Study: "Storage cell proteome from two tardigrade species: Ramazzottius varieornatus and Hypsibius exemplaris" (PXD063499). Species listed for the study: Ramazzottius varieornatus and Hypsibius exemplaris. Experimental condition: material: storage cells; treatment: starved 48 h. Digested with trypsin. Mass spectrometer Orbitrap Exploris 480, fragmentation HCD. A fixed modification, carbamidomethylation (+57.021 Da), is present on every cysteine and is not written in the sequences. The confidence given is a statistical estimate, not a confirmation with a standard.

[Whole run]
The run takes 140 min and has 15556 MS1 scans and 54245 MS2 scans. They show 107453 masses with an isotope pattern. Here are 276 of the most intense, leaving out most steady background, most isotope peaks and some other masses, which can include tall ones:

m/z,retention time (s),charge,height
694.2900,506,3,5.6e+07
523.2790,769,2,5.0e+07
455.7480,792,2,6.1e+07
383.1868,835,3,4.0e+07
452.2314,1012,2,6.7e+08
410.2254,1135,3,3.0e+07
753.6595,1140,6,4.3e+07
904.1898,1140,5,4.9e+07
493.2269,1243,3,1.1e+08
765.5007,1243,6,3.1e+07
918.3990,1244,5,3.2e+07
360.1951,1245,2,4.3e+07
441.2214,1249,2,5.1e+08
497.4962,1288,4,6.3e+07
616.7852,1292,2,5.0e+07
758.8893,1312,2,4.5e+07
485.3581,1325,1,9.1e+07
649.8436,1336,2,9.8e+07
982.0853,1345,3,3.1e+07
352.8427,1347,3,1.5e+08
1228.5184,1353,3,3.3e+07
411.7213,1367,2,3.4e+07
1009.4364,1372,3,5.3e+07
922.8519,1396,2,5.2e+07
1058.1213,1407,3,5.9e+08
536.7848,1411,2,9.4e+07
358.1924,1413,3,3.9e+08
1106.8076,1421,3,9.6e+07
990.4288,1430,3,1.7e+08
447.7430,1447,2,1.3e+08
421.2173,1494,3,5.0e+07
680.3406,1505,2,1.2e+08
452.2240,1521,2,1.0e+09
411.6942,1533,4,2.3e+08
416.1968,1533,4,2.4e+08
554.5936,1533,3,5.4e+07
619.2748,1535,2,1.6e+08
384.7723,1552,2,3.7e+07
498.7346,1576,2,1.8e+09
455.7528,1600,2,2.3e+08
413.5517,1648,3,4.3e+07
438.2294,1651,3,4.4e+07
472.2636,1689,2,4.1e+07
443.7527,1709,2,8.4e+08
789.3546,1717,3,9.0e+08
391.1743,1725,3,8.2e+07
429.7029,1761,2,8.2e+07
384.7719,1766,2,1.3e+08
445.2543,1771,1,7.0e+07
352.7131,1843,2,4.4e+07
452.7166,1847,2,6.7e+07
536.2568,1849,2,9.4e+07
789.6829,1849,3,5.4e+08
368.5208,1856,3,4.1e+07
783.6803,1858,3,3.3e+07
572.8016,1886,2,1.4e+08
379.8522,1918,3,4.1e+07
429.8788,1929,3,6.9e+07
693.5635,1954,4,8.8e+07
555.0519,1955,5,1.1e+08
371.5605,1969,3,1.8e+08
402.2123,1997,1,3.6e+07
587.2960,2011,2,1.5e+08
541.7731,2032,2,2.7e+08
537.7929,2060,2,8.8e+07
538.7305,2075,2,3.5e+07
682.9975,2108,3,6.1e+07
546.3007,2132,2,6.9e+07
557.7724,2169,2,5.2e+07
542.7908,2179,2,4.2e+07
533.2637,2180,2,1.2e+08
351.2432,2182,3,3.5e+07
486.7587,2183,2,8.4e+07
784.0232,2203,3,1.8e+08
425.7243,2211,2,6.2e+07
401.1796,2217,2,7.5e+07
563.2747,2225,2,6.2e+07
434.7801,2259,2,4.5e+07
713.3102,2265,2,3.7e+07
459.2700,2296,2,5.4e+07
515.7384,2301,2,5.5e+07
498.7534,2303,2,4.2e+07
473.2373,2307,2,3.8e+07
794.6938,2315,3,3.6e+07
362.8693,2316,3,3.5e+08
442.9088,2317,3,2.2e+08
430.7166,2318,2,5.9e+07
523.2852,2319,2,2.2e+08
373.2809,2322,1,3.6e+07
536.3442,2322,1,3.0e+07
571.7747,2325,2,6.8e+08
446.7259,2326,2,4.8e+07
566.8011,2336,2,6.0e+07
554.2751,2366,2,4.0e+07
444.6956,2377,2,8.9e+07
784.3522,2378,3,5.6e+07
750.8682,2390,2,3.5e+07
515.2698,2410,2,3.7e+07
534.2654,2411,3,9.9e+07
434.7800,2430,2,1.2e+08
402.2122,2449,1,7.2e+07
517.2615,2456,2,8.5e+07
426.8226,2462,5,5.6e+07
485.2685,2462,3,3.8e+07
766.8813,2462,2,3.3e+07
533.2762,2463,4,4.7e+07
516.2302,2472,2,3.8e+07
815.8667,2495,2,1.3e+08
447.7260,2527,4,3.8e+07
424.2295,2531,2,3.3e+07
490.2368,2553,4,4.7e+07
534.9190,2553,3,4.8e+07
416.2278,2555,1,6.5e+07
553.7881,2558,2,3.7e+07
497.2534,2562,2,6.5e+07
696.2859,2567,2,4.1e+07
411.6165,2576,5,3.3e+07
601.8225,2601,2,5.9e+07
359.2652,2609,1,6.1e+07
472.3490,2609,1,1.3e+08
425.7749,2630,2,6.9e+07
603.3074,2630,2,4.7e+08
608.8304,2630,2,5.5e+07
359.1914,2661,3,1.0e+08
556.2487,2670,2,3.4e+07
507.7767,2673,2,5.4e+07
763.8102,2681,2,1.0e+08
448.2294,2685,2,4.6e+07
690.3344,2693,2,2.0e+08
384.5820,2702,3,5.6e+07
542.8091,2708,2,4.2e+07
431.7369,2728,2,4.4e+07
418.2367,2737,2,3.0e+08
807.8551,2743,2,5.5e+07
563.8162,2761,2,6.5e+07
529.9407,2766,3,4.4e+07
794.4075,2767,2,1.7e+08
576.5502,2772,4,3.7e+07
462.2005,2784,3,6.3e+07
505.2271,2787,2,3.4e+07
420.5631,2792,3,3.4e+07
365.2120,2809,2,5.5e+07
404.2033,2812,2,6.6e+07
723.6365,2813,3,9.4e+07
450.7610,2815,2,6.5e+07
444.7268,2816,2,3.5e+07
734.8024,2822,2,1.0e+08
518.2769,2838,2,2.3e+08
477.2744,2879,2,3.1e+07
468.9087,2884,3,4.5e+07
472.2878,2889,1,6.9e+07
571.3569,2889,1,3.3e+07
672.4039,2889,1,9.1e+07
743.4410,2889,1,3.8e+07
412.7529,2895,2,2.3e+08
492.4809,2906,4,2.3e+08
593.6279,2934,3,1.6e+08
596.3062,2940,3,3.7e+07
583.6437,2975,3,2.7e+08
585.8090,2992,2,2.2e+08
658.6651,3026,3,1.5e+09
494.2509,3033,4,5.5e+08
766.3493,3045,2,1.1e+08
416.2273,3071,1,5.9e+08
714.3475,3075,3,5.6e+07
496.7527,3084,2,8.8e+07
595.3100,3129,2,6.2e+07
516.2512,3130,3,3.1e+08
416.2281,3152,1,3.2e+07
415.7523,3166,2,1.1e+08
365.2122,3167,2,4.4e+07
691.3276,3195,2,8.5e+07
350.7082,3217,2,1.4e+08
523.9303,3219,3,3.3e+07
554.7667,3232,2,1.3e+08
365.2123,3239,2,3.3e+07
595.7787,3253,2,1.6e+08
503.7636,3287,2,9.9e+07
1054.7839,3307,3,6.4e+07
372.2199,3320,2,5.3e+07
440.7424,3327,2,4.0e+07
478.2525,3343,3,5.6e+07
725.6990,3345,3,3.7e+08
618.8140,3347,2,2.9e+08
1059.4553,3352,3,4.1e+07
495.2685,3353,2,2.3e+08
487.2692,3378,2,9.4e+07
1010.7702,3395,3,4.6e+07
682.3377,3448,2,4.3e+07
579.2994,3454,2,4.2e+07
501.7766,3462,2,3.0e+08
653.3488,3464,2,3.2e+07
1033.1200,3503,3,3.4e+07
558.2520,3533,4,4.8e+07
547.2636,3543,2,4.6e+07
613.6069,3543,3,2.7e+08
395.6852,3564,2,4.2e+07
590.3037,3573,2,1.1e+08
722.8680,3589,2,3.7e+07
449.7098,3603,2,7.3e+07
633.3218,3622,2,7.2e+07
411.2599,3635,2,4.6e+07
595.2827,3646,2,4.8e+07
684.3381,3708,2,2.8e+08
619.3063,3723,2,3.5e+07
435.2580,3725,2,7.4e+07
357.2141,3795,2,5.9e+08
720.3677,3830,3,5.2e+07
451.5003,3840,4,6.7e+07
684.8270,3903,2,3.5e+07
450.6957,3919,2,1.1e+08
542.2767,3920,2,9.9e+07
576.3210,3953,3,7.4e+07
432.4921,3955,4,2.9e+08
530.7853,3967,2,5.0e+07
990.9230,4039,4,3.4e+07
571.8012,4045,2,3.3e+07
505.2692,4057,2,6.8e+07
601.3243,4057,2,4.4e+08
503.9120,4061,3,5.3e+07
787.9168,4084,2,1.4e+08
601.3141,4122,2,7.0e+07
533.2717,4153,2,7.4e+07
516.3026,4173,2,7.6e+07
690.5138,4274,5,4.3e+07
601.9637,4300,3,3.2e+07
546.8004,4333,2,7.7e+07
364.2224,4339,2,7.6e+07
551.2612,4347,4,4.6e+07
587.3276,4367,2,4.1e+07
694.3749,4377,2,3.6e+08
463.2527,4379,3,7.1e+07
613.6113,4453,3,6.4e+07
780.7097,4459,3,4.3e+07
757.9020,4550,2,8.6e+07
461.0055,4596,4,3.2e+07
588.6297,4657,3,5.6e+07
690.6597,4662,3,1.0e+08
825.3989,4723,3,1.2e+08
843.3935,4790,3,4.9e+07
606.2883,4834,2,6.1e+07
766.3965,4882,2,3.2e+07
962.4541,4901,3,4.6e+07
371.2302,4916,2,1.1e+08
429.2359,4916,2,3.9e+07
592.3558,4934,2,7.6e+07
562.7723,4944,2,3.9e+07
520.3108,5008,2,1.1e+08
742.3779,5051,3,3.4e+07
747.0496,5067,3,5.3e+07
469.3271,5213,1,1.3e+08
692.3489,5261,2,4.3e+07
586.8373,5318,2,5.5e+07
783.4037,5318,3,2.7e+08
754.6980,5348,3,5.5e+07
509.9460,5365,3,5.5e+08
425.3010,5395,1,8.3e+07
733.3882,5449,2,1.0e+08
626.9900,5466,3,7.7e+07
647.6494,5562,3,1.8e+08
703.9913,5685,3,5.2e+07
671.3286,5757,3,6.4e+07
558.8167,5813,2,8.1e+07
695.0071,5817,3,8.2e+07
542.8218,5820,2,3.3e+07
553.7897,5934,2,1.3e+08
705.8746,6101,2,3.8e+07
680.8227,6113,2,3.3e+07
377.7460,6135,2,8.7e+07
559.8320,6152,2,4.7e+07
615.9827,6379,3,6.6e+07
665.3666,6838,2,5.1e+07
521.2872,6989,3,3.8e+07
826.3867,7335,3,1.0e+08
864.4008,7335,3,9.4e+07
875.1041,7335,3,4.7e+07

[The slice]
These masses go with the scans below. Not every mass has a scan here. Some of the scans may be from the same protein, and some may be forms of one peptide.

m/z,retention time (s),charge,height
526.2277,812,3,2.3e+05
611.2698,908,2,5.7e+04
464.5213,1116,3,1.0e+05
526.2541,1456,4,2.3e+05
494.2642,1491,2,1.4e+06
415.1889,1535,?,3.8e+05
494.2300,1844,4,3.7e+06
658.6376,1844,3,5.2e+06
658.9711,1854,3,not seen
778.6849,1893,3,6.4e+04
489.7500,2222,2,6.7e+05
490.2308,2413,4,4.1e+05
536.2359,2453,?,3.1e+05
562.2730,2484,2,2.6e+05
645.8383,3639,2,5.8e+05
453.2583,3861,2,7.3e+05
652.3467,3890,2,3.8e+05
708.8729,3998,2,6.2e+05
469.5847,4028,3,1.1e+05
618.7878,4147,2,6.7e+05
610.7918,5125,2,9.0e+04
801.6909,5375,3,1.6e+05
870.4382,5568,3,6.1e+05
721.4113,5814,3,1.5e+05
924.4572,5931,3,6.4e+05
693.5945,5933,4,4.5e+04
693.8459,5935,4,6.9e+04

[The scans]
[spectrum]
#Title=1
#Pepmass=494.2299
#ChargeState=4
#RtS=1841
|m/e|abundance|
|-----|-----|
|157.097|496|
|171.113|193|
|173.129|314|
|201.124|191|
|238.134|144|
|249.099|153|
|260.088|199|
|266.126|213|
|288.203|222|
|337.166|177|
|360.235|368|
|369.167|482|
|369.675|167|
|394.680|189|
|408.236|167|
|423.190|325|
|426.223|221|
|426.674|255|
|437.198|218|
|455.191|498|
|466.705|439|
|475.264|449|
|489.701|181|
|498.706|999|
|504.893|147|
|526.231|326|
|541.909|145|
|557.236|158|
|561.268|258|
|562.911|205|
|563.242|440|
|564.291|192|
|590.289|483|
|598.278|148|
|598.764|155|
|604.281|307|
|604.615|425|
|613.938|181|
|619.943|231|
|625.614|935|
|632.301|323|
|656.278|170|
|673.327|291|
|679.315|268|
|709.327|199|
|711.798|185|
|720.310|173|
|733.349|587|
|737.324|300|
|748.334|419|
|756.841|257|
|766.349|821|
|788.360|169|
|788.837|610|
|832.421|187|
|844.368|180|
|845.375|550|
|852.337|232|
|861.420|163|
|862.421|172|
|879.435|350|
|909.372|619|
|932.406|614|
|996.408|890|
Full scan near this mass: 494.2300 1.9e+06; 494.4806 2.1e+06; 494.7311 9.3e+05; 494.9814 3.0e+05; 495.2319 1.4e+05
Proposed peptide: VGLQHQDSLSGDM[Oxidation]DDRGK
Assignment confidence: almost certain, 99%
Annotated peaks: 157.097 is b2, 171.113 is internal GL, 173.129 is internal SL-CO, 201.124 is internal SL, 238.134 is y4(2+), 260.088 is internal SGD, 266.126 is internal QH, 337.166 is y6-CH4SO(2+), 360.235 is y3, 369.167 is y6(2+), 423.190 is y8-CH4SO(2+), 455.191 is y8(2+), 466.705 is y9-CH4SO(2+), 475.264 is y4, 489.701 is y9-H2O(2+), 498.706 is y9(2+), 526.231 is y14(3+), 590.289 is y5, 598.764 is y11(2+), 625.614 is y17(3+), 656.278 is y12(2+), 673.327 is y6-CH4SO, 711.798 is y13-NH3(2+), 720.310 is y13(2+), 737.324 is y6, 756.841 is y14-CH4SO(2+), 788.837 is y14(2+), 845.375 is y8-CH4SO, 909.372 is y8, 932.406 is y9-CH4SO, 996.408 is y9

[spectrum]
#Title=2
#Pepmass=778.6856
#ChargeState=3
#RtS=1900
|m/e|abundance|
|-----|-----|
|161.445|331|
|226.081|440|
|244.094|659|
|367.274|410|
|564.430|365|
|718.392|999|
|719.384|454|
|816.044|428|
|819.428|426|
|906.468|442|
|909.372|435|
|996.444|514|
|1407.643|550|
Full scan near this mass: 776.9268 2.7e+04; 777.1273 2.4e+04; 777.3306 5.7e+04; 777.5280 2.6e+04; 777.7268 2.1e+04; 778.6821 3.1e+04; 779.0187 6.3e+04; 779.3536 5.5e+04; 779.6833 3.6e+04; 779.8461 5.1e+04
Proposed peptide: ENVDSSSHAPTESSSTGTASVQR
Assignment confidence: highly likely, 90%
Annotated peaks: 226.081 is b2-H2O, 244.094 is b2, 718.392 is y7, 819.428 is y8, 906.468 is y9, 909.372 is b9-H2O, 996.444 is y20(2+), 1407.643 is y14

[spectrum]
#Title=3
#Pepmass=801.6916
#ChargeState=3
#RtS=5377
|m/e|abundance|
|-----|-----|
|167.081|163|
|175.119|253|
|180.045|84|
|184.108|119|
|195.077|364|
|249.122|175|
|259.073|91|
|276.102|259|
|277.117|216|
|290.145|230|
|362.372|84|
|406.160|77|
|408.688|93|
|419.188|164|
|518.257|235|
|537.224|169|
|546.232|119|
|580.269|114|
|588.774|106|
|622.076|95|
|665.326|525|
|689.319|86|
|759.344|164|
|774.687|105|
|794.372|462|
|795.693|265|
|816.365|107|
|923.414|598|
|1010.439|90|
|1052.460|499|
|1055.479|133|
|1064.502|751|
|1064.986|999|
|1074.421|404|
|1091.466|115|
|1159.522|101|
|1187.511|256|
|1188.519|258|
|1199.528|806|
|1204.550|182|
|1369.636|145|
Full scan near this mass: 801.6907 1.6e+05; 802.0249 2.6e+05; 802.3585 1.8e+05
Proposed peptide: QM[Oxidation]PFRQDDGIFEEEFVEDR
Assignment confidence: almost certain, 99%
Annotated peaks: 175.119 is y1, 249.122 is internal FE-CO, 259.073 is b2-NH3, 276.102 is b2, 277.117 is internal FE, 290.145 is y2, 406.160 is internal FEE, 419.188 is y3, 518.257 is y4, 537.224 is b9-H2O(2+), 546.232 is b9(2+), 665.326 is y5, 759.344 is internal PFRQDD, 794.372 is y6, 795.693 is precursor-H2O(3+), 923.414 is y7, 1052.460 is y8, 1055.479 is y17-H2O(2+), 1064.502 is y17(2+), 1074.421 is b9-NH3, 1091.466 is b9, 1187.511 is b10-NH3, 1188.519 is b10-NH3 13C, 1199.528 is y9, 1204.550 is b10, 1369.636 is y11

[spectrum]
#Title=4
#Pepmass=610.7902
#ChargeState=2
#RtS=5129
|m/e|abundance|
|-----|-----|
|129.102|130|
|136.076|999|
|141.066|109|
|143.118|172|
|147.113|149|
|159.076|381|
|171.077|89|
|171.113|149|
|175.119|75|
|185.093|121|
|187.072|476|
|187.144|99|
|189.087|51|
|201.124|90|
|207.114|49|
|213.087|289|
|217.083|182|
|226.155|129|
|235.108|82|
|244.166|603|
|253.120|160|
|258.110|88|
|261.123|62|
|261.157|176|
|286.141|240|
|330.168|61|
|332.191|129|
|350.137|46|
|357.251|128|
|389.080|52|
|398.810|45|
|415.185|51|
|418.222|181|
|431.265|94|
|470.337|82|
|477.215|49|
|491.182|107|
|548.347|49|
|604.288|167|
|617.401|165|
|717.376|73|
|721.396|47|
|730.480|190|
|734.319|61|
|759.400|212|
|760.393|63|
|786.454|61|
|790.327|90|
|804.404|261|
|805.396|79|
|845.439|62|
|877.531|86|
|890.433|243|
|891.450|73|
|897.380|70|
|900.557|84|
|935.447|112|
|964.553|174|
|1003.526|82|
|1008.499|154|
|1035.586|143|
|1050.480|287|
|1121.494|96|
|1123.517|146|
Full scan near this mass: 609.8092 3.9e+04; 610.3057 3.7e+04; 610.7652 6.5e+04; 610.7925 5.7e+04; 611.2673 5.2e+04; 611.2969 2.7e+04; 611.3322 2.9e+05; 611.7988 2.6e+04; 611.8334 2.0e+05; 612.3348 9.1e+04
Proposed peptide: VADMSLADWGR
Assignment confidence: almost certain, 99%
Annotated peaks: 143.118 is a2, 171.113 is b2, 175.119 is y1, 286.141 is b3, 418.222 is y3, 604.288 is y5, 717.376 is y6, 804.404 is y7, 935.447 is y8, 1050.480 is y9, 1121.494 is y10
Likely interfering peptide: GEASM[Oxidation]IFLLPK, 2+, precursor 611.33. Ions: 147.113 is y1, 187.072 is b2, 244.166 is y2, 258.110 is b3, 357.251 is y3, 470.337 is y4, 617.401 is y5, 877.531 is y7, 964.553 is y8

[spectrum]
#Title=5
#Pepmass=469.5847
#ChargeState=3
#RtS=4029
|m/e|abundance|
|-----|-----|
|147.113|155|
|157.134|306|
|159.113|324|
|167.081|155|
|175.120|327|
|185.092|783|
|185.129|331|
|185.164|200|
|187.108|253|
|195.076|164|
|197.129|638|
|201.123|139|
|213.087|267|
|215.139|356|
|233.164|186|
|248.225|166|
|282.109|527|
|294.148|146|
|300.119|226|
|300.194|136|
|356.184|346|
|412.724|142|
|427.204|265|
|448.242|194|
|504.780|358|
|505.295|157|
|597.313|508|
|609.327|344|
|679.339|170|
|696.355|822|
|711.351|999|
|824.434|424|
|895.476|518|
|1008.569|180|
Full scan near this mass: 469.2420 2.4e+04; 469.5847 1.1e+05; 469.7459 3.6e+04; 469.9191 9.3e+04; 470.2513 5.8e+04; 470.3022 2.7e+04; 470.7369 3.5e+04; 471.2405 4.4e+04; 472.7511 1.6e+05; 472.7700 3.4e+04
Proposed peptide: DPSVLAINGLHDR
Assignment confidence: almost certain, 99%
Annotated peaks: 157.134 is internal LA-CO, 159.113 is internal SV-CO, 175.120 is y1, 185.092 is a2, 185.129 is internal LA, 187.108 is internal SV, 195.076 is b2-H2O, 213.087 is b2, 282.109 is b3-H2O, 300.119 is b3, 300.194 is internal SVL, 356.184 is y6(2+), 412.724 is y7(2+), 427.204 is y3, 448.242 is y8(2+), 504.780 is y9(2+), 597.313 is y5, 711.351 is y6, 824.434 is y7, 895.476 is y8, 1008.569 is y9

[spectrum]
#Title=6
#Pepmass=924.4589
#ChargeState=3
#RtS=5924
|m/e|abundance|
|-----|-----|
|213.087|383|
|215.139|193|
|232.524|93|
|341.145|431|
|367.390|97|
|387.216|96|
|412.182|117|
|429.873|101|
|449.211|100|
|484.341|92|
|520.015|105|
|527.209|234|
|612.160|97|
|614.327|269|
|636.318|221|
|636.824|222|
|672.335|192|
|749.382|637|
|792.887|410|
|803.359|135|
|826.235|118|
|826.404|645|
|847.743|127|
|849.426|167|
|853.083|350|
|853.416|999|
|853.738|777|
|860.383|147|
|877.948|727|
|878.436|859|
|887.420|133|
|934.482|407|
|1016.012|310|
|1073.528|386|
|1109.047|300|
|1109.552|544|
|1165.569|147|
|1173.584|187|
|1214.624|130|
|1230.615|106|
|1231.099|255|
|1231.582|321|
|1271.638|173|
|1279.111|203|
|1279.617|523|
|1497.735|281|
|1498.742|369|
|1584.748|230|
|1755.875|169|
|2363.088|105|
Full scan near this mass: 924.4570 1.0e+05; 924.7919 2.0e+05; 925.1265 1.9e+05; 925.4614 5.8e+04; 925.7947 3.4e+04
Proposed peptide: LTPDQADYLGLSPEGPYKPDIYRY
Assignment confidence: almost certain, 99%
Annotated peaks: 215.139 is b2, 341.145 is internal PDQ, 412.182 is internal PDQA, 527.209 is internal PDQAD, 614.327 is y4, 636.318 is y10(2+), 636.824 is y10(2+) 13C, 672.335 is internal PEGPYK, 792.887 is y13(2+), 826.404 is y6, 849.426 is y14(2+), 853.083 is y22(3+), 853.416 is y22(3+) 13C, 877.948 is y15(2+), 934.482 is y16(2+), 1016.012 is y17(2+), 1073.528 is y18(2+), 1109.047 is y19(2+), 1109.552 is y19(2+) 13C, 1214.624 is y9, 1271.638 is y10, 1279.111 is y22(2+), 1279.617 is y22(2+) 13C, 1497.735 is y12, 1498.742 is y12 13C, 1584.748 is y13

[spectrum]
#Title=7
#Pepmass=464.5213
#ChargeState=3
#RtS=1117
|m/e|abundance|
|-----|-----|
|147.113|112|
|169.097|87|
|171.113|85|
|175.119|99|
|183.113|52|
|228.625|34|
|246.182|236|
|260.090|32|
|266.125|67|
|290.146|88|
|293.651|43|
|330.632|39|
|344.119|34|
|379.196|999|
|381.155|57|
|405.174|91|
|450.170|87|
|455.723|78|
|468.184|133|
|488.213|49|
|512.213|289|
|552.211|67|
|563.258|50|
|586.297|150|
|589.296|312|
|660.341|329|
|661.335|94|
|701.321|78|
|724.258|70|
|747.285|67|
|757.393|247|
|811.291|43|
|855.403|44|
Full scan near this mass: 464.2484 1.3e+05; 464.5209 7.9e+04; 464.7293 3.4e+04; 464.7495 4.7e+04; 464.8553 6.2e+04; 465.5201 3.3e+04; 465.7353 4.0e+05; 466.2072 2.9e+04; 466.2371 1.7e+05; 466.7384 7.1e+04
Proposed peptide: HQDSLSGDM[Oxidation]DDR
Assignment confidence: almost certain, 99%
Annotated peaks: 175.119 is y1, 266.125 is b2, 290.146 is y2, 381.155 is b3, 405.174 is y3, 450.170 is b4-H2O, 468.184 is b4, 488.213 is y4-CH4SO, 552.211 is y4, 563.258 is b5-H2O, 724.258 is y6, 811.291 is y7

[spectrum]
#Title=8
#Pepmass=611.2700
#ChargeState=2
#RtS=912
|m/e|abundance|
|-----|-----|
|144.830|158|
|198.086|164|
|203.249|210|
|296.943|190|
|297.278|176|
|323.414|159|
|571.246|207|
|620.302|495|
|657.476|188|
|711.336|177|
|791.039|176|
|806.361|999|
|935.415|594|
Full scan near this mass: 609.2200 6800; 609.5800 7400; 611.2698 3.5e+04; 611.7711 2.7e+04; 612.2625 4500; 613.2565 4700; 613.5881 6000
Proposed peptide: ASGAEGEGETASR
Assignment confidence: highly likely, 90%
Annotated peaks: 198.086 is b3-H2O, 620.302 is y6, 806.361 is y8, 935.415 is y9

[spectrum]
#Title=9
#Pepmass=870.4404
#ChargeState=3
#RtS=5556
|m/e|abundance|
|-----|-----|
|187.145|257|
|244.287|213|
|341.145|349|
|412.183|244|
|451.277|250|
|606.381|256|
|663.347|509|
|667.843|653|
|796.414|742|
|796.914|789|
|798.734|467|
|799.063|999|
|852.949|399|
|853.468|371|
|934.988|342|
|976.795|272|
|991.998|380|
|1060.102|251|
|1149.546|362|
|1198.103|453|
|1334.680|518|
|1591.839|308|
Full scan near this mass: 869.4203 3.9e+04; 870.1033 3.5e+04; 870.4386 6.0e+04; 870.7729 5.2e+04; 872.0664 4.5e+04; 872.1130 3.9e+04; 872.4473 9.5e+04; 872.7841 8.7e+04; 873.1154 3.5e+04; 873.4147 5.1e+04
Proposed peptide: LTPDQADYLGLSPEGPYKPDIYR via the M+1 peak
Assignment confidence: about even, 60%
Annotated peaks: 187.145 is a2, 341.145 is internal PDQ, 412.183 is internal PDQA, 663.347 is y5, 667.843 is y11(2+), 796.414 is y14(2+), 796.914 is y14(2+) 13C, 852.949 is y15(2+), 991.998 is y17(2+), 1334.680 is y11, 1591.839 is y14

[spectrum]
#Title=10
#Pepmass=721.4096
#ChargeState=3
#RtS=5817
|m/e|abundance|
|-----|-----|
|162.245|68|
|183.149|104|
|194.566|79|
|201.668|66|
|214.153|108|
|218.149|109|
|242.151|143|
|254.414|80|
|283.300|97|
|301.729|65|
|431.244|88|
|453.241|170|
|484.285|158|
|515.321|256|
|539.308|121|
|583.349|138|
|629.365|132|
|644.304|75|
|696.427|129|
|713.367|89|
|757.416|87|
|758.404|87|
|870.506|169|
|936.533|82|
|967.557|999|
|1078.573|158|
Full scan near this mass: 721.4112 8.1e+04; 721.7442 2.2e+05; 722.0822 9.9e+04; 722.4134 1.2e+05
Proposed peptide: QIVELINSGIQPLQNPTVAK
Assignment confidence: highly likely, 90%
Annotated peaks: 214.153 is a2, 218.149 is y2, 242.151 is b2, 453.241 is b4-NH3, 484.285 is y9(2+), 515.321 is y5, 539.308 is y10-H2O(2+), 583.349 is b5, 629.365 is y6, 696.427 is b6, 757.416 is y7, 870.506 is y8, 936.533 is b9-H2O, 967.557 is y9

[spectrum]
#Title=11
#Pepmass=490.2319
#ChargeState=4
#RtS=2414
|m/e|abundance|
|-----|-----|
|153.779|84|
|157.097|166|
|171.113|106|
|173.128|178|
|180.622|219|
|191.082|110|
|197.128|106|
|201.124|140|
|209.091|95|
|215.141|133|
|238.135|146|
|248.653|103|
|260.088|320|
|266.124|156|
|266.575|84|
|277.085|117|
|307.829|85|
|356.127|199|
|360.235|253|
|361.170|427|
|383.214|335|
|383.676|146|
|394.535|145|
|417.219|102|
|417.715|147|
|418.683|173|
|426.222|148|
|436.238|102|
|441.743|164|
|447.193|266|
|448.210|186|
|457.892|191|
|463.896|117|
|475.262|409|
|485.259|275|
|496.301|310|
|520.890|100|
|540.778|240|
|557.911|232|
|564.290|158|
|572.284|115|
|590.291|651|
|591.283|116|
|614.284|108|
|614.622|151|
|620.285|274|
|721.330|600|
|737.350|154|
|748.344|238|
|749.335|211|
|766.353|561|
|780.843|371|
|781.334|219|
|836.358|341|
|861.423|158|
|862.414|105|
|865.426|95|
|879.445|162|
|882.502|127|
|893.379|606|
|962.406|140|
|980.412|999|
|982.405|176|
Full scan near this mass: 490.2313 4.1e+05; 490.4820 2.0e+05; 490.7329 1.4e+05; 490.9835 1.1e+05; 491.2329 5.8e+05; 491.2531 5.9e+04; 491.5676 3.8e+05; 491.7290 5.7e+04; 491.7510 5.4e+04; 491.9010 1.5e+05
Compared with scan 1, the neutral mass is about 15.99 Da lighter. The peaks in common include scan 1's b2, y3, y4, y4(2+) and y5. Moved by the same mass, divided by the ion's charge: that scan's y6 to 721.330, y6(2+) to 361.170, y8 to 893.379, y8(2+) to 447.193, y9 to 980.412.
Proposed peptide: VGLQHQDSLSGDMDDRGK
Assignment confidence: almost certain, 99%
Annotated peaks: 157.097 is b2, 171.113 is internal GL, 173.128 is internal SL-CO, 180.622 is y3(2+), 201.124 is internal SL, 238.135 is y4(2+), 260.088 is internal SGD, 266.124 is internal QH, 360.235 is y3, 361.170 is y6(2+), 418.683 is y7(2+), 447.193 is y8(2+), 475.262 is y4, 520.890 is y14(3+), 572.284 is y5-H2O, 590.291 is y5, 620.285 is y17(3+), 721.330 is y6, 780.843 is y14(2+), 836.358 is y7, 865.426 is b8, 893.379 is y8, 962.406 is y9-H2O, 980.412 is y9

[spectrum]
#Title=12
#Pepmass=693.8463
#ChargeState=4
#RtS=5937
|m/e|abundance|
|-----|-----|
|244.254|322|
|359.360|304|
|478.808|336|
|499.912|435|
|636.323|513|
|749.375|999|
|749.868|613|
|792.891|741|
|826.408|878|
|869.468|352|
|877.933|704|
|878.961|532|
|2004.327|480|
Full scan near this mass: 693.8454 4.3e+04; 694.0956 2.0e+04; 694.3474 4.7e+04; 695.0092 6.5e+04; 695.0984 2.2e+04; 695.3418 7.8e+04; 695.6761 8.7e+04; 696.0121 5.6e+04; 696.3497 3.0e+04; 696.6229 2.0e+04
Proposed peptide: LTPDQADYLGLSPEGPYKPDIYRY via the M+1 peak
Assignment confidence: about even, 60%
Annotated peaks: 499.912 is y12(3+), 636.323 is y10(2+), 749.375 is y12(2+), 792.891 is y13(2+), 826.408 is y6, 877.933 is y15(2+)

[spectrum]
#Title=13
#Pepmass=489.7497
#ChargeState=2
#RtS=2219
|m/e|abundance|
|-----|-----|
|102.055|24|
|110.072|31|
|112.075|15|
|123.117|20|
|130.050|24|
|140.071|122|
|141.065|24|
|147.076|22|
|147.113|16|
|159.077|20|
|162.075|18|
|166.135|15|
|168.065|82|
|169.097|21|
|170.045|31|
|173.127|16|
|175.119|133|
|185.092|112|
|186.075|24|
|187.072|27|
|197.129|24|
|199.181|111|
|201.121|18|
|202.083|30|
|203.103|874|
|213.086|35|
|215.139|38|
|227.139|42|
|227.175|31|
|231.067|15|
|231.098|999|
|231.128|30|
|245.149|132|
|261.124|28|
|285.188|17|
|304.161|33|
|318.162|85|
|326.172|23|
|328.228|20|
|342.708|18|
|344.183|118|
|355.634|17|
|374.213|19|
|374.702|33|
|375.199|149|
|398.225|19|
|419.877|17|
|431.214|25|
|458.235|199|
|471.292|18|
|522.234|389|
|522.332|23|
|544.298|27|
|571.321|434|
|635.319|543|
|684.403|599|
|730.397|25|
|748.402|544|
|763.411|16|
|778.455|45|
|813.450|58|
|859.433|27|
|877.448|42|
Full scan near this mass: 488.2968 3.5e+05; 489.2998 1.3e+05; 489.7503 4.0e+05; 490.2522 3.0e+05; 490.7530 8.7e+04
Proposed peptide: TEIIM[Oxidation]AER
Assignment confidence: almost certain, 99%
Annotated peaks: 102.055 is imm E, 175.119 is y1, 199.181 is internal II-CO, 203.103 is a2, 213.086 is b2-H2O, 227.175 is internal II, 231.098 is b2, 261.124 is internal IM[Oxidation], 304.161 is y2, 318.162 is y5(2+), 326.172 is b3-H2O, 342.708 is y6-CH4SO(2+), 344.183 is b3, 374.213 is internal IIM[Oxidation], 374.702 is y6(2+), 375.199 is y3, 458.235 is y4-CH4SO, 522.234 is y4, 571.321 is y5-CH4SO, 635.319 is y5, 684.403 is y6-CH4SO, 730.397 is y6-H2O, 748.402 is y6, 813.450 is y7-CH4SO, 859.433 is y7-H2O, 877.448 is y7

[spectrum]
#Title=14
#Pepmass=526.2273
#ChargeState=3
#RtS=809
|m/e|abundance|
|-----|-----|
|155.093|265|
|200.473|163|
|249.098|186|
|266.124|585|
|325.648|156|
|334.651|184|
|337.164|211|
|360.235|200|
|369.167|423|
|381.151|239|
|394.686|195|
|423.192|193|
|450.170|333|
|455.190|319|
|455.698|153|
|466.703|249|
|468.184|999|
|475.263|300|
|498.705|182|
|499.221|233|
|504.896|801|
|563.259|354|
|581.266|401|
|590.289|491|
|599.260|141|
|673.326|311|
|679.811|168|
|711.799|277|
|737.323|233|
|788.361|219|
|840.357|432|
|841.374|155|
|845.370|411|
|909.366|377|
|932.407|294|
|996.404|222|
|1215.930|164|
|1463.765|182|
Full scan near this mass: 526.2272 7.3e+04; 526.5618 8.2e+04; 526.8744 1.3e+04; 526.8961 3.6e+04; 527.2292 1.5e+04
Compared with scan 7, the neutral mass is about 185.12 Da heavier. The peaks in common include scan 7's b2, b3 and b4. Shifted by that mass: scan 7's y1 to 360.235 (y3 here), y2 to 475.263 (y4 here), y3 to 590.289 (y5 here), y4 to 737.323 (y6 here), y6 to 909.366 (y8 here).
Proposed peptide: HQDSLSGDM[Oxidation]DDRGK
Assignment confidence: almost certain, 99%
Annotated peaks: 249.098 is b2-NH3, 266.124 is b2, 325.648 is b6-H2O(2+), 334.651 is b6(2+), 337.164 is y6-CH4SO(2+), 360.235 is y3, 369.167 is y6(2+), 381.151 is b3, 423.192 is y8-CH4SO(2+), 450.170 is b4-H2O, 455.190 is y8(2+), 468.184 is b4, 475.263 is y4, 498.705 is y9(2+), 504.896 is precursor-CH4SO(3+), 563.259 is b5-H2O, 581.266 is b5, 590.289 is y5, 673.326 is y6-CH4SO, 711.799 is y13-NH3(2+), 737.323 is y6, 845.370 is y8-CH4SO, 909.366 is y8, 932.407 is y9-CH4SO, 996.404 is y9

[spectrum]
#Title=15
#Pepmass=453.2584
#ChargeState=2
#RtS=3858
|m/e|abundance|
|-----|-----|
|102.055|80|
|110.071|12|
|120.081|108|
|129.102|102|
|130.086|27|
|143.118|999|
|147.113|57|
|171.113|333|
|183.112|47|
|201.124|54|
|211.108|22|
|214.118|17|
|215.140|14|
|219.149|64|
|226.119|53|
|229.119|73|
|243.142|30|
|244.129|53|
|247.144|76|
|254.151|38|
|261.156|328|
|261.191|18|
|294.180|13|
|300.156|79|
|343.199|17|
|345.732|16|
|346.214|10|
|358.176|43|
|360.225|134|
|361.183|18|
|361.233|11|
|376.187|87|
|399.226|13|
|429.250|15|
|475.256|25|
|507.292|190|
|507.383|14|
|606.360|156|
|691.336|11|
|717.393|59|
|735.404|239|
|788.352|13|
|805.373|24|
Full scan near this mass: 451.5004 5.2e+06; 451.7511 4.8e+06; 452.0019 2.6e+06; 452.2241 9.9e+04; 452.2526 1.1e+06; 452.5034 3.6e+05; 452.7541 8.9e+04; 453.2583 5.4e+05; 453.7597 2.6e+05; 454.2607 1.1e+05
Proposed peptide: GLEVFVNK
Assignment confidence: almost certain, 99%
Annotated peaks: 102.055 is imm E, 120.081 is imm F, 129.102 is y1-H2O, 130.086 is y1-NH3, 143.118 is a2, 147.113 is y1, 171.113 is b2, 201.124 is internal EV-CO, 211.108 is internal EV-H2O, 214.118 is internal VN, 219.149 is internal VF-CO, 229.119 is internal EV, 244.129 is y2-NH3, 247.144 is internal VF, 254.151 is y4(2+), 261.156 is y2, 300.156 is b3, 343.199 is y3-NH3, 346.214 is internal VFV, 358.176 is internal EVF-H2O, 360.225 is y3, 376.187 is internal EVF, 399.226 is b4, 475.256 is internal EVFV, 507.292 is y4, 606.360 is y5, 717.393 is y6-H2O, 735.404 is y6

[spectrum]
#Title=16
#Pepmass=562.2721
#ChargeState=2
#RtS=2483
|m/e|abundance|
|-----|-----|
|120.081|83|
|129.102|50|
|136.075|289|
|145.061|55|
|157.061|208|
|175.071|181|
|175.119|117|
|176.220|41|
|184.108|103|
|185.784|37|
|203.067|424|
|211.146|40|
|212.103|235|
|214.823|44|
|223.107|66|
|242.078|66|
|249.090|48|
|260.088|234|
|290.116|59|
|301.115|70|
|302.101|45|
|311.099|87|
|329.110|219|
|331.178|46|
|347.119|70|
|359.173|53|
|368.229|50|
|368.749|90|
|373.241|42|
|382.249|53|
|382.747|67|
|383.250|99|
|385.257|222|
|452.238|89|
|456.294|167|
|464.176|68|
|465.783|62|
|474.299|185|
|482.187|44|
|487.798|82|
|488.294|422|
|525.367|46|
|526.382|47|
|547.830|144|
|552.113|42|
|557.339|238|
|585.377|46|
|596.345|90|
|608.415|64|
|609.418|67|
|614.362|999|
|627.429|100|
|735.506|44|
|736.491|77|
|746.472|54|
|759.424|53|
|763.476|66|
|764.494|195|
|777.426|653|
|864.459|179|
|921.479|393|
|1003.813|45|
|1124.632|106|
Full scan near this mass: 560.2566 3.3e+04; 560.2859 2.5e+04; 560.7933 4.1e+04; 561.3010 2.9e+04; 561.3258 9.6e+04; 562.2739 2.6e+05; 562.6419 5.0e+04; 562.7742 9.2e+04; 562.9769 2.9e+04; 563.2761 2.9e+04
Proposed peptide: SDGSYGTAPLR
Assignment confidence: almost certain, 99%
Annotated peaks: 136.075 is imm Y, 145.061 is internal GS, 175.071 is a2, 175.119 is y1, 203.067 is b2, 211.146 is internal PL, 242.078 is b3-H2O, 260.088 is b3, 329.110 is b4-H2O, 347.119 is b4, 368.229 is y3-NH3, 385.257 is y3, 452.238 is y9-H2O(2+), 456.294 is y4, 557.339 is y5, 614.362 is y6, 777.426 is y7, 864.459 is y8, 921.479 is y9

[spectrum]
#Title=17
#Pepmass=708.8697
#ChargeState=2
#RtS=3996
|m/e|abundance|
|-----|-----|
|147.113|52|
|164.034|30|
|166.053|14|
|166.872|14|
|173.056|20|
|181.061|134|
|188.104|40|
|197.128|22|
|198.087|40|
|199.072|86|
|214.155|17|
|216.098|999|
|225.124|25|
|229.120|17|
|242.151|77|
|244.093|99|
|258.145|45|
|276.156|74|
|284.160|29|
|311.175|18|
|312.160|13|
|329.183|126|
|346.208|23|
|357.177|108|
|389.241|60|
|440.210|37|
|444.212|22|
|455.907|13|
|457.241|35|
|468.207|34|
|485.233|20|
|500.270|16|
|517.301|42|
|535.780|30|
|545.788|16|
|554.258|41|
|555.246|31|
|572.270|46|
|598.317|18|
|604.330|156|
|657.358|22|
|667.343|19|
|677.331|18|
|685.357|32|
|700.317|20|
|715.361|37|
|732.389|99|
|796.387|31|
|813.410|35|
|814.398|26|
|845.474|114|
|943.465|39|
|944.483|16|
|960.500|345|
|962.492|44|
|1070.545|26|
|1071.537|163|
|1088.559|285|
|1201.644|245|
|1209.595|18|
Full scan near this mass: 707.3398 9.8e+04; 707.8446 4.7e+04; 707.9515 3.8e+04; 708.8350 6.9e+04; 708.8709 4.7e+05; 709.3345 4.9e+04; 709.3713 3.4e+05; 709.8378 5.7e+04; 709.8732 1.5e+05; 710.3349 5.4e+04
Proposed peptide: SQIQDLQSQIEK
Assignment confidence: almost certain, 99%
Annotated peaks: 147.113 is y1, 188.104 is a2, 198.087 is b2-H2O, 199.072 is b2-NH3, 214.155 is internal QI-CO, 216.098 is b2, 229.120 is internal DL, 242.151 is internal QI, 244.093 is internal QD, 258.145 is y2-H2O, 276.156 is y2, 311.175 is b3-H2O, 329.183 is b3, 357.177 is internal IQD, 389.241 is y3, 440.210 is b4-NH3, 444.212 is internal DLQS, 457.241 is b4, 485.233 is internal QIQD, 500.270 is y4-NH3, 517.301 is y4, 535.780 is y9-H2O(2+), 554.258 is b5-H2O, 555.246 is b5-NH3, 572.270 is b5, 604.330 is y5, 657.358 is a6, 667.343 is b6-H2O, 685.357 is b6, 715.361 is y6-NH3, 732.389 is y6, 796.387 is b7-NH3, 813.410 is b7, 845.474 is y7, 943.465 is y8-NH3, 960.500 is y8, 1070.545 is y9-H2O, 1071.537 is y9-NH3, 1088.559 is y9, 1201.644 is y10

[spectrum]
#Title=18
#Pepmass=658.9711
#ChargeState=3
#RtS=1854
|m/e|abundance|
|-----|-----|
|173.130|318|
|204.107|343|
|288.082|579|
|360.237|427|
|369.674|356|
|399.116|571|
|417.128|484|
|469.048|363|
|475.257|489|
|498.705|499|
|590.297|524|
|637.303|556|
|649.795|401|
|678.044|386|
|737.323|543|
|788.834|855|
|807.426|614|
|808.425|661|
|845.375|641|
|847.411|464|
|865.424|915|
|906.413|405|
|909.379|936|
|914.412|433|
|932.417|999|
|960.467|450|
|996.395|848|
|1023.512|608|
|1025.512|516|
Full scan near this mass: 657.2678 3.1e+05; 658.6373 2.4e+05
Proposed peptide: VGLQHQDSLSGDM[Oxidation]DDRGK via the M+1 peak
Assignment confidence: almost certain, 99%
Annotated peaks: 360.237 is y3, 475.257 is y4, 498.705 is y9(2+), 590.297 is y5, 637.303 is precursor-CH4SO(3+), 737.323 is y6, 788.834 is y14(2+), 845.375 is y8-CH4SO, 847.411 is b8-H2O, 865.424 is b8, 909.379 is y8, 914.412 is b17(2+), 996.395 is y9

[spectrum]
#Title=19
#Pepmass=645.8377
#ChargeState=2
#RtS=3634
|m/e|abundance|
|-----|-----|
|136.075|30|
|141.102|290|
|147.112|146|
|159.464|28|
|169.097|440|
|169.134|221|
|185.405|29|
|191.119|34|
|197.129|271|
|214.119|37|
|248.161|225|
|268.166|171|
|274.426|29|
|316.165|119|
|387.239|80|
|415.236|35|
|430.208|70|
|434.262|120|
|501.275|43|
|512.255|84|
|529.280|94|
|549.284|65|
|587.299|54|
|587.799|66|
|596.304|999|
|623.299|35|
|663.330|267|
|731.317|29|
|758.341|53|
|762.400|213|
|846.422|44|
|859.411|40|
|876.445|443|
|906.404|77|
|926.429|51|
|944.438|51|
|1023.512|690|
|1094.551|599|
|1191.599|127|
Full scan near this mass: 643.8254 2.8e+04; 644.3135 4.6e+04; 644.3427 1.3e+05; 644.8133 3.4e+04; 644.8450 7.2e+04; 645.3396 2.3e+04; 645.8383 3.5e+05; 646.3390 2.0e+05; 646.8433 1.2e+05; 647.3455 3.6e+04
Proposed peptide: VPAFNVNDSVTK
Assignment confidence: almost certain, 99%
Annotated peaks: 141.102 is internal PA-CO, 147.112 is y1, 169.097 is internal PA, 169.134 is a2, 197.129 is b2, 214.119 is internal NV, 248.161 is y2, 268.166 is b3, 316.165 is internal PAF, 387.239 is a4, 415.236 is b4, 430.208 is y8-NH3(2+), 434.262 is y4, 512.255 is y9(2+), 529.280 is b5, 549.284 is y5, 587.299 is y11-H2O(2+), 587.799 is y11-NH3(2+), 596.304 is y11(2+), 663.330 is y6, 762.400 is y7, 859.411 is y8-NH3, 876.445 is y8, 926.429 is b9-H2O, 944.438 is b9, 1023.512 is y9, 1094.551 is y10, 1191.599 is y11

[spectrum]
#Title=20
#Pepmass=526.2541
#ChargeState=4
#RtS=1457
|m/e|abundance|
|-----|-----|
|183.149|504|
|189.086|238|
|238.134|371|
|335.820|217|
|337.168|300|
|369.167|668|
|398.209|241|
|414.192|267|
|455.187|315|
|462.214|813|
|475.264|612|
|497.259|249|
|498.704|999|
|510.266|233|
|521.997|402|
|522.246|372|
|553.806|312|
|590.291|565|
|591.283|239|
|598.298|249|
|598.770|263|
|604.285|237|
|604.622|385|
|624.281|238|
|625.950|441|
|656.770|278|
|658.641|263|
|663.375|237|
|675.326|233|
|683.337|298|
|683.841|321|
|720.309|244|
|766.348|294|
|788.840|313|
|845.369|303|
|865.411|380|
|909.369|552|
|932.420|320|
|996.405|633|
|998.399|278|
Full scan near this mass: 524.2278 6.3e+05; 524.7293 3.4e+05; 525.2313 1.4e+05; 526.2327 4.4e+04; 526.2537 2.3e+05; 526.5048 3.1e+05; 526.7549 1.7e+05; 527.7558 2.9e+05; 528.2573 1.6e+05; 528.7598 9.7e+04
Against scan 1, the neutral mass is about 128.10 Da heavier. Recurring here: that scan's y6(2+), y8, y8(2+), y9, y9(2+), y11(2+), y13(2+) and y14(2+).
Proposed peptide: KVGLQHQDSLSGDM[Oxidation]DDRGK
Assignment confidence: almost certain, 99%
Annotated peaks: 238.134 is y4(2+), 337.168 is y6-CH4SO(2+), 369.167 is y6(2+), 455.187 is y8(2+), 475.264 is y4, 497.259 is b9(2+), 498.704 is y9(2+), 521.997 is precursor-NH3(4+), 522.246 is precursor-NH3(4+) 13C, 553.806 is b10(2+), 590.291 is y5, 598.770 is y11(2+), 658.641 is y18(3+), 683.337 is b13(2+), 683.841 is b13(2+) 13C, 720.309 is y13(2+), 788.840 is y14(2+), 909.369 is y8, 996.405 is y9

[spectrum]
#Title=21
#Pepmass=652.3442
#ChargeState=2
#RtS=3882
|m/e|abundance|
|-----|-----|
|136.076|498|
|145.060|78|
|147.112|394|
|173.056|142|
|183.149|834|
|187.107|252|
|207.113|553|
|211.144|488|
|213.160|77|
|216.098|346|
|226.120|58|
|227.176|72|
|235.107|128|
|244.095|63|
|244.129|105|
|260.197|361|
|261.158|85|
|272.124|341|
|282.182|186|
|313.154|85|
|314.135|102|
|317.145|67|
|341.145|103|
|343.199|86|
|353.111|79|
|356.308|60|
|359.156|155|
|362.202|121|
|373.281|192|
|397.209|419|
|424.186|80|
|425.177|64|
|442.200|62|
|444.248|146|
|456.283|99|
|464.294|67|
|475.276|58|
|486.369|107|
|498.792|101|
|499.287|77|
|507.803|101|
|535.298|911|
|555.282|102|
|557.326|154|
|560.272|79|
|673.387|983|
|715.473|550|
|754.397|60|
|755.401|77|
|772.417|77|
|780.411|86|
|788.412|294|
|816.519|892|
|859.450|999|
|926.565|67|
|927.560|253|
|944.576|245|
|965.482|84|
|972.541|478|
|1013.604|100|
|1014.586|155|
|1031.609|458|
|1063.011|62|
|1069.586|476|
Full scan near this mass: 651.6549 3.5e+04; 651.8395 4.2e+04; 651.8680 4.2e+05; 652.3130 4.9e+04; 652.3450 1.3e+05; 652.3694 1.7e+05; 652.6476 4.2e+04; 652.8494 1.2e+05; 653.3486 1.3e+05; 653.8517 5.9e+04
Proposed peptide: AYPLADPTLTNK
Assignment confidence: highly likely, 90%
Annotated peaks: 136.076 is imm Y, 147.112 is y1, 207.113 is a2, 235.107 is b2, 244.129 is y2-NH3, 261.158 is y2, 282.182 is internal PLA, 314.135 is internal DPT, 362.202 is y3, 397.209 is internal PLAD, 535.298 is y10(2+), 673.387 is y6, 788.412 is y7, 859.450 is y8, 972.541 is y9, 1069.586 is y10

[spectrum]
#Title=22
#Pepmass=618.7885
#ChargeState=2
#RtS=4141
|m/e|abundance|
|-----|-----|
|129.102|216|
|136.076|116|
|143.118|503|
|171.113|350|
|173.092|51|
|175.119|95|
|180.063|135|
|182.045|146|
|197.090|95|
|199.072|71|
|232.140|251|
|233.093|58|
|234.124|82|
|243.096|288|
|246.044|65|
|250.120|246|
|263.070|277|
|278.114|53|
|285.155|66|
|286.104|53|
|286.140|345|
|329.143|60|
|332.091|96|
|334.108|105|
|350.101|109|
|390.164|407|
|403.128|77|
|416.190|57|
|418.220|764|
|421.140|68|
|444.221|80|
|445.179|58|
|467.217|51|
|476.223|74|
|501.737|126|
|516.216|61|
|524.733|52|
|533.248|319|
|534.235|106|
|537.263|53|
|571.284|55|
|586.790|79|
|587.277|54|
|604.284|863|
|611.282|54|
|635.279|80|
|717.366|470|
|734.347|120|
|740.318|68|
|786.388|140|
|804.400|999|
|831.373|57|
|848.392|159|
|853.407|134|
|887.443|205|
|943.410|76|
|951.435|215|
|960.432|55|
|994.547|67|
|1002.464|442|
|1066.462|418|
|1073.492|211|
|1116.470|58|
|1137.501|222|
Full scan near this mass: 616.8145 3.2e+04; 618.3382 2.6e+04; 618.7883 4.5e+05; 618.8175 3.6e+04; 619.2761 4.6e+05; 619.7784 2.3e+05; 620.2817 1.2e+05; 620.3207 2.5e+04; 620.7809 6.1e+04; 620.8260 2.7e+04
Relative to scan 4, the neutral mass is about 16.00 Da heavier. Recurring here: that scan's b2, b3, y1, y3, y5, y6 and y7. Shifted by that mass: scan 4's y8 to 951.435, y9 to 1066.462, y10 to 1137.501.
Proposed peptide: VADM[Oxidation]SLADWGR
Assignment confidence: almost certain, 99%
Annotated peaks: 143.118 is a2, 171.113 is b2, 175.119 is y1, 232.140 is y2, 263.070 is internal DM[Oxidation], 286.140 is b3, 332.091 is internal DM[Oxidation]S-H2O, 334.108 is internal ADM[Oxidation], 350.101 is internal DM[Oxidation]S, 418.220 is y3, 421.140 is internal ADM[Oxidation]S, 444.221 is y8-CH4SO(2+), 467.217 is y8-H2O(2+), 476.223 is y8(2+), 516.216 is y4-NH3, 524.733 is y9-H2O(2+), 533.248 is y4, 586.790 is precursor-CH4SO(2+), 604.284 is y5, 717.366 is y6, 786.388 is y7-H2O, 804.400 is y7, 887.443 is y8-CH4SO, 951.435 is y8, 1002.464 is y9-CH4SO, 1066.462 is y9, 1137.501 is y10

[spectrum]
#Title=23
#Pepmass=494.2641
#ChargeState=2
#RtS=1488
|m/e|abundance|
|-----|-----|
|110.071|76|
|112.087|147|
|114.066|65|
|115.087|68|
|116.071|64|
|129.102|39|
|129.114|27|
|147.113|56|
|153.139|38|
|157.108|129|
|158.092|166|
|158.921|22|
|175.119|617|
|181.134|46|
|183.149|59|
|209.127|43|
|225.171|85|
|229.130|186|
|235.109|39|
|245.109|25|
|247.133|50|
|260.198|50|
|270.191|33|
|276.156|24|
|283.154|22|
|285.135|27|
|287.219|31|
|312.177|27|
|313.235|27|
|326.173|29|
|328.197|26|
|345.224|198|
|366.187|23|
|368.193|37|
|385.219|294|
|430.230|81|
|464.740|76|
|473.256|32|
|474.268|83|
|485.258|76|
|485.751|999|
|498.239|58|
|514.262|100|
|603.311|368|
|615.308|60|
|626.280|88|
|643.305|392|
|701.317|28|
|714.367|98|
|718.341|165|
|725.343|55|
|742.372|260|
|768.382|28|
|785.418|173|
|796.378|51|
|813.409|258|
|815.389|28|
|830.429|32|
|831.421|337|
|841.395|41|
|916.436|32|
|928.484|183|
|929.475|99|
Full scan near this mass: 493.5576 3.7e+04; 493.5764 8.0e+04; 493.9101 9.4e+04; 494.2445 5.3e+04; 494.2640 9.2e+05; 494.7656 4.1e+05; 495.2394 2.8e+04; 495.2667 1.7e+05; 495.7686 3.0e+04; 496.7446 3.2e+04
Proposed peptide: RLDEEVAR
Assignment confidence: almost certain, 99%
Annotated peaks: 112.087 is imm R-NH3, 129.114 is a1, 157.108 is y1-H2O, 158.092 is y1-NH3, 175.119 is y1, 229.130 is y2-NH3, 270.191 is b2, 328.197 is y3-NH3, 345.224 is y3, 368.193 is b3-NH3, 385.219 is b3, 474.268 is y4, 485.258 is precursor-H2O(2+), 485.751 is precursor-NH3(2+), 514.262 is b4, 603.311 is y5, 615.308 is a5, 626.280 is b5-NH3, 643.305 is b5, 701.317 is y6-NH3, 718.341 is y6, 725.343 is b6-NH3, 742.372 is b6, 785.418 is a7, 796.378 is b7-NH3, 813.409 is b7, 831.421 is y7

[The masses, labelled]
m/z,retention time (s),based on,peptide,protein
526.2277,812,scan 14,HQDSLSGDM[Oxidation]DDRGK,Uncharacterized protein (A0A1D1UQM0)
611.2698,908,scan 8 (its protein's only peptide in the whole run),ASGAEGEGETASR,Disease resistance R13L4/SHOC-2-like LRR domain-containing protein (A0A1D1VQF2) (rests on one peptide)
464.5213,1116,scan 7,HQDSLSGDM[Oxidation]DDR,Uncharacterized protein (A0A1D1UQM0)
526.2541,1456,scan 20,KVGLQHQDSLSGDM[Oxidation]DDRGK,Uncharacterized protein (A0A1D1UQM0)
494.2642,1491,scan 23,RLDEEVAR,Adenosylhomocysteinase (A0A1D1VC70)
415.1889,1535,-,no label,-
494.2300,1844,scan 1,VGLQHQDSLSGDM[Oxidation]DDRGK,Uncharacterized protein (A0A1D1UQM0)
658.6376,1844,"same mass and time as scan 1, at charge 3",VGLQHQDSLSGDM[Oxidation]DDRGK,Uncharacterized protein (A0A1D1UQM0)
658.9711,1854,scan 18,VGLQHQDSLSGDM[Oxidation]DDRGK via the M+1 peak,Uncharacterized protein (A0A1D1UQM0)
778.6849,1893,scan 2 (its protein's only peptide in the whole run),ENVDSSSHAPTESSSTGTASVQR,ZZ-type domain-containing protein (A0A1D1WBB5) (rests on one peptide)
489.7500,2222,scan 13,TEIIM[Oxidation]AER,Adenosylhomocysteinase (A0A1D1VC70)
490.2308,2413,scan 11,VGLQHQDSLSGDMDDRGK,Uncharacterized protein (A0A1D1UQM0)
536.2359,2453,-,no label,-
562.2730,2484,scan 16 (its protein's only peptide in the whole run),SDGSYGTAPLR,Uncharacterized protein (A0A1D1UZW5) (rests on one peptide)
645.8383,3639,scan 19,VPAFNVNDSVTK,Adenosylhomocysteinase (A0A1D1VC70)
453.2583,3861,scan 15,GLEVFVNK,Sorting nexin-3 (A0A1D1W9M8)
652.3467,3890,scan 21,AYPLADPTLTNK,H/ACA ribonucleoprotein complex subunit 2 (A0A1D1UKI6)
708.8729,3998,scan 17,SQIQDLQSQIEK,H/ACA ribonucleoprotein complex subunit 2 (A0A1D1UKI6)
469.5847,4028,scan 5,DPSVLAINGLHDR,Beta-galactosidase (A0A1D1VL89)
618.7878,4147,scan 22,VADM[Oxidation]SLADWGR,Adenosylhomocysteinase (A0A1D1VC70)
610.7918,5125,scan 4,VADMSLADWGR,Adenosylhomocysteinase (A0A1D1VC70)
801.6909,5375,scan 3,QM[Oxidation]PFRQDDGIFEEEFVEDR,Sorting nexin-3 (A0A1D1W9M8)
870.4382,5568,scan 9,LTPDQADYLGLSPEGPYKPDIYR via the M+1 peak (uncertain),"Adenosylhomocysteinase (A0A1D1VC70), if the peptide is right"
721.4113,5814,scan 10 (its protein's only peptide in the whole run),QIVELINSGIQPLQNPTVAK,maleylacetoacetate isomerase (A0A1D1W2J4) (rests on one peptide)
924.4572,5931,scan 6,LTPDQADYLGLSPEGPYKPDIYRY,Adenosylhomocysteinase (A0A1D1VC70)
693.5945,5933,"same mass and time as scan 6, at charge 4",LTPDQADYLGLSPEGPYKPDIYRY,Adenosylhomocysteinase (A0A1D1VC70)
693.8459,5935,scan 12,LTPDQADYLGLSPEGPYKPDIYRY via the M+1 peak (uncertain),"Adenosylhomocysteinase (A0A1D1VC70), if the peptide is right"

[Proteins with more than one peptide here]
- Scans 1, 7, 11, 14, 18 and 20: 4 peptides of Uncharacterized protein (RvY_01314-1, A0A1D1UQM0). These scans cover residues 57-75 of its 107 residues.
- Scans 3 and 15: 2 peptides of Sorting nexin-3 (RvY_17604-1, A0A1D1W9M8). These scans cover residues 101-119 and 122-129 of its 163 residues.
- Scans 4, 6, 13, 19, 22 and 23: 5 peptides of Adenosylhomocysteinase (RvY_08656-1, A0A1D1VC70). These scans cover residues 22-40, 191-202, 406-413 and 426-449 of its 449 residues. Scans 9 and 12 may belong here too.
- Scans 17 and 21: 2 peptides of H/ACA ribonucleoprotein complex subunit 2 (RvY_02655-1, A0A1D1UKI6). These scans cover residues 12-23 and 116-127 of its 130 residues.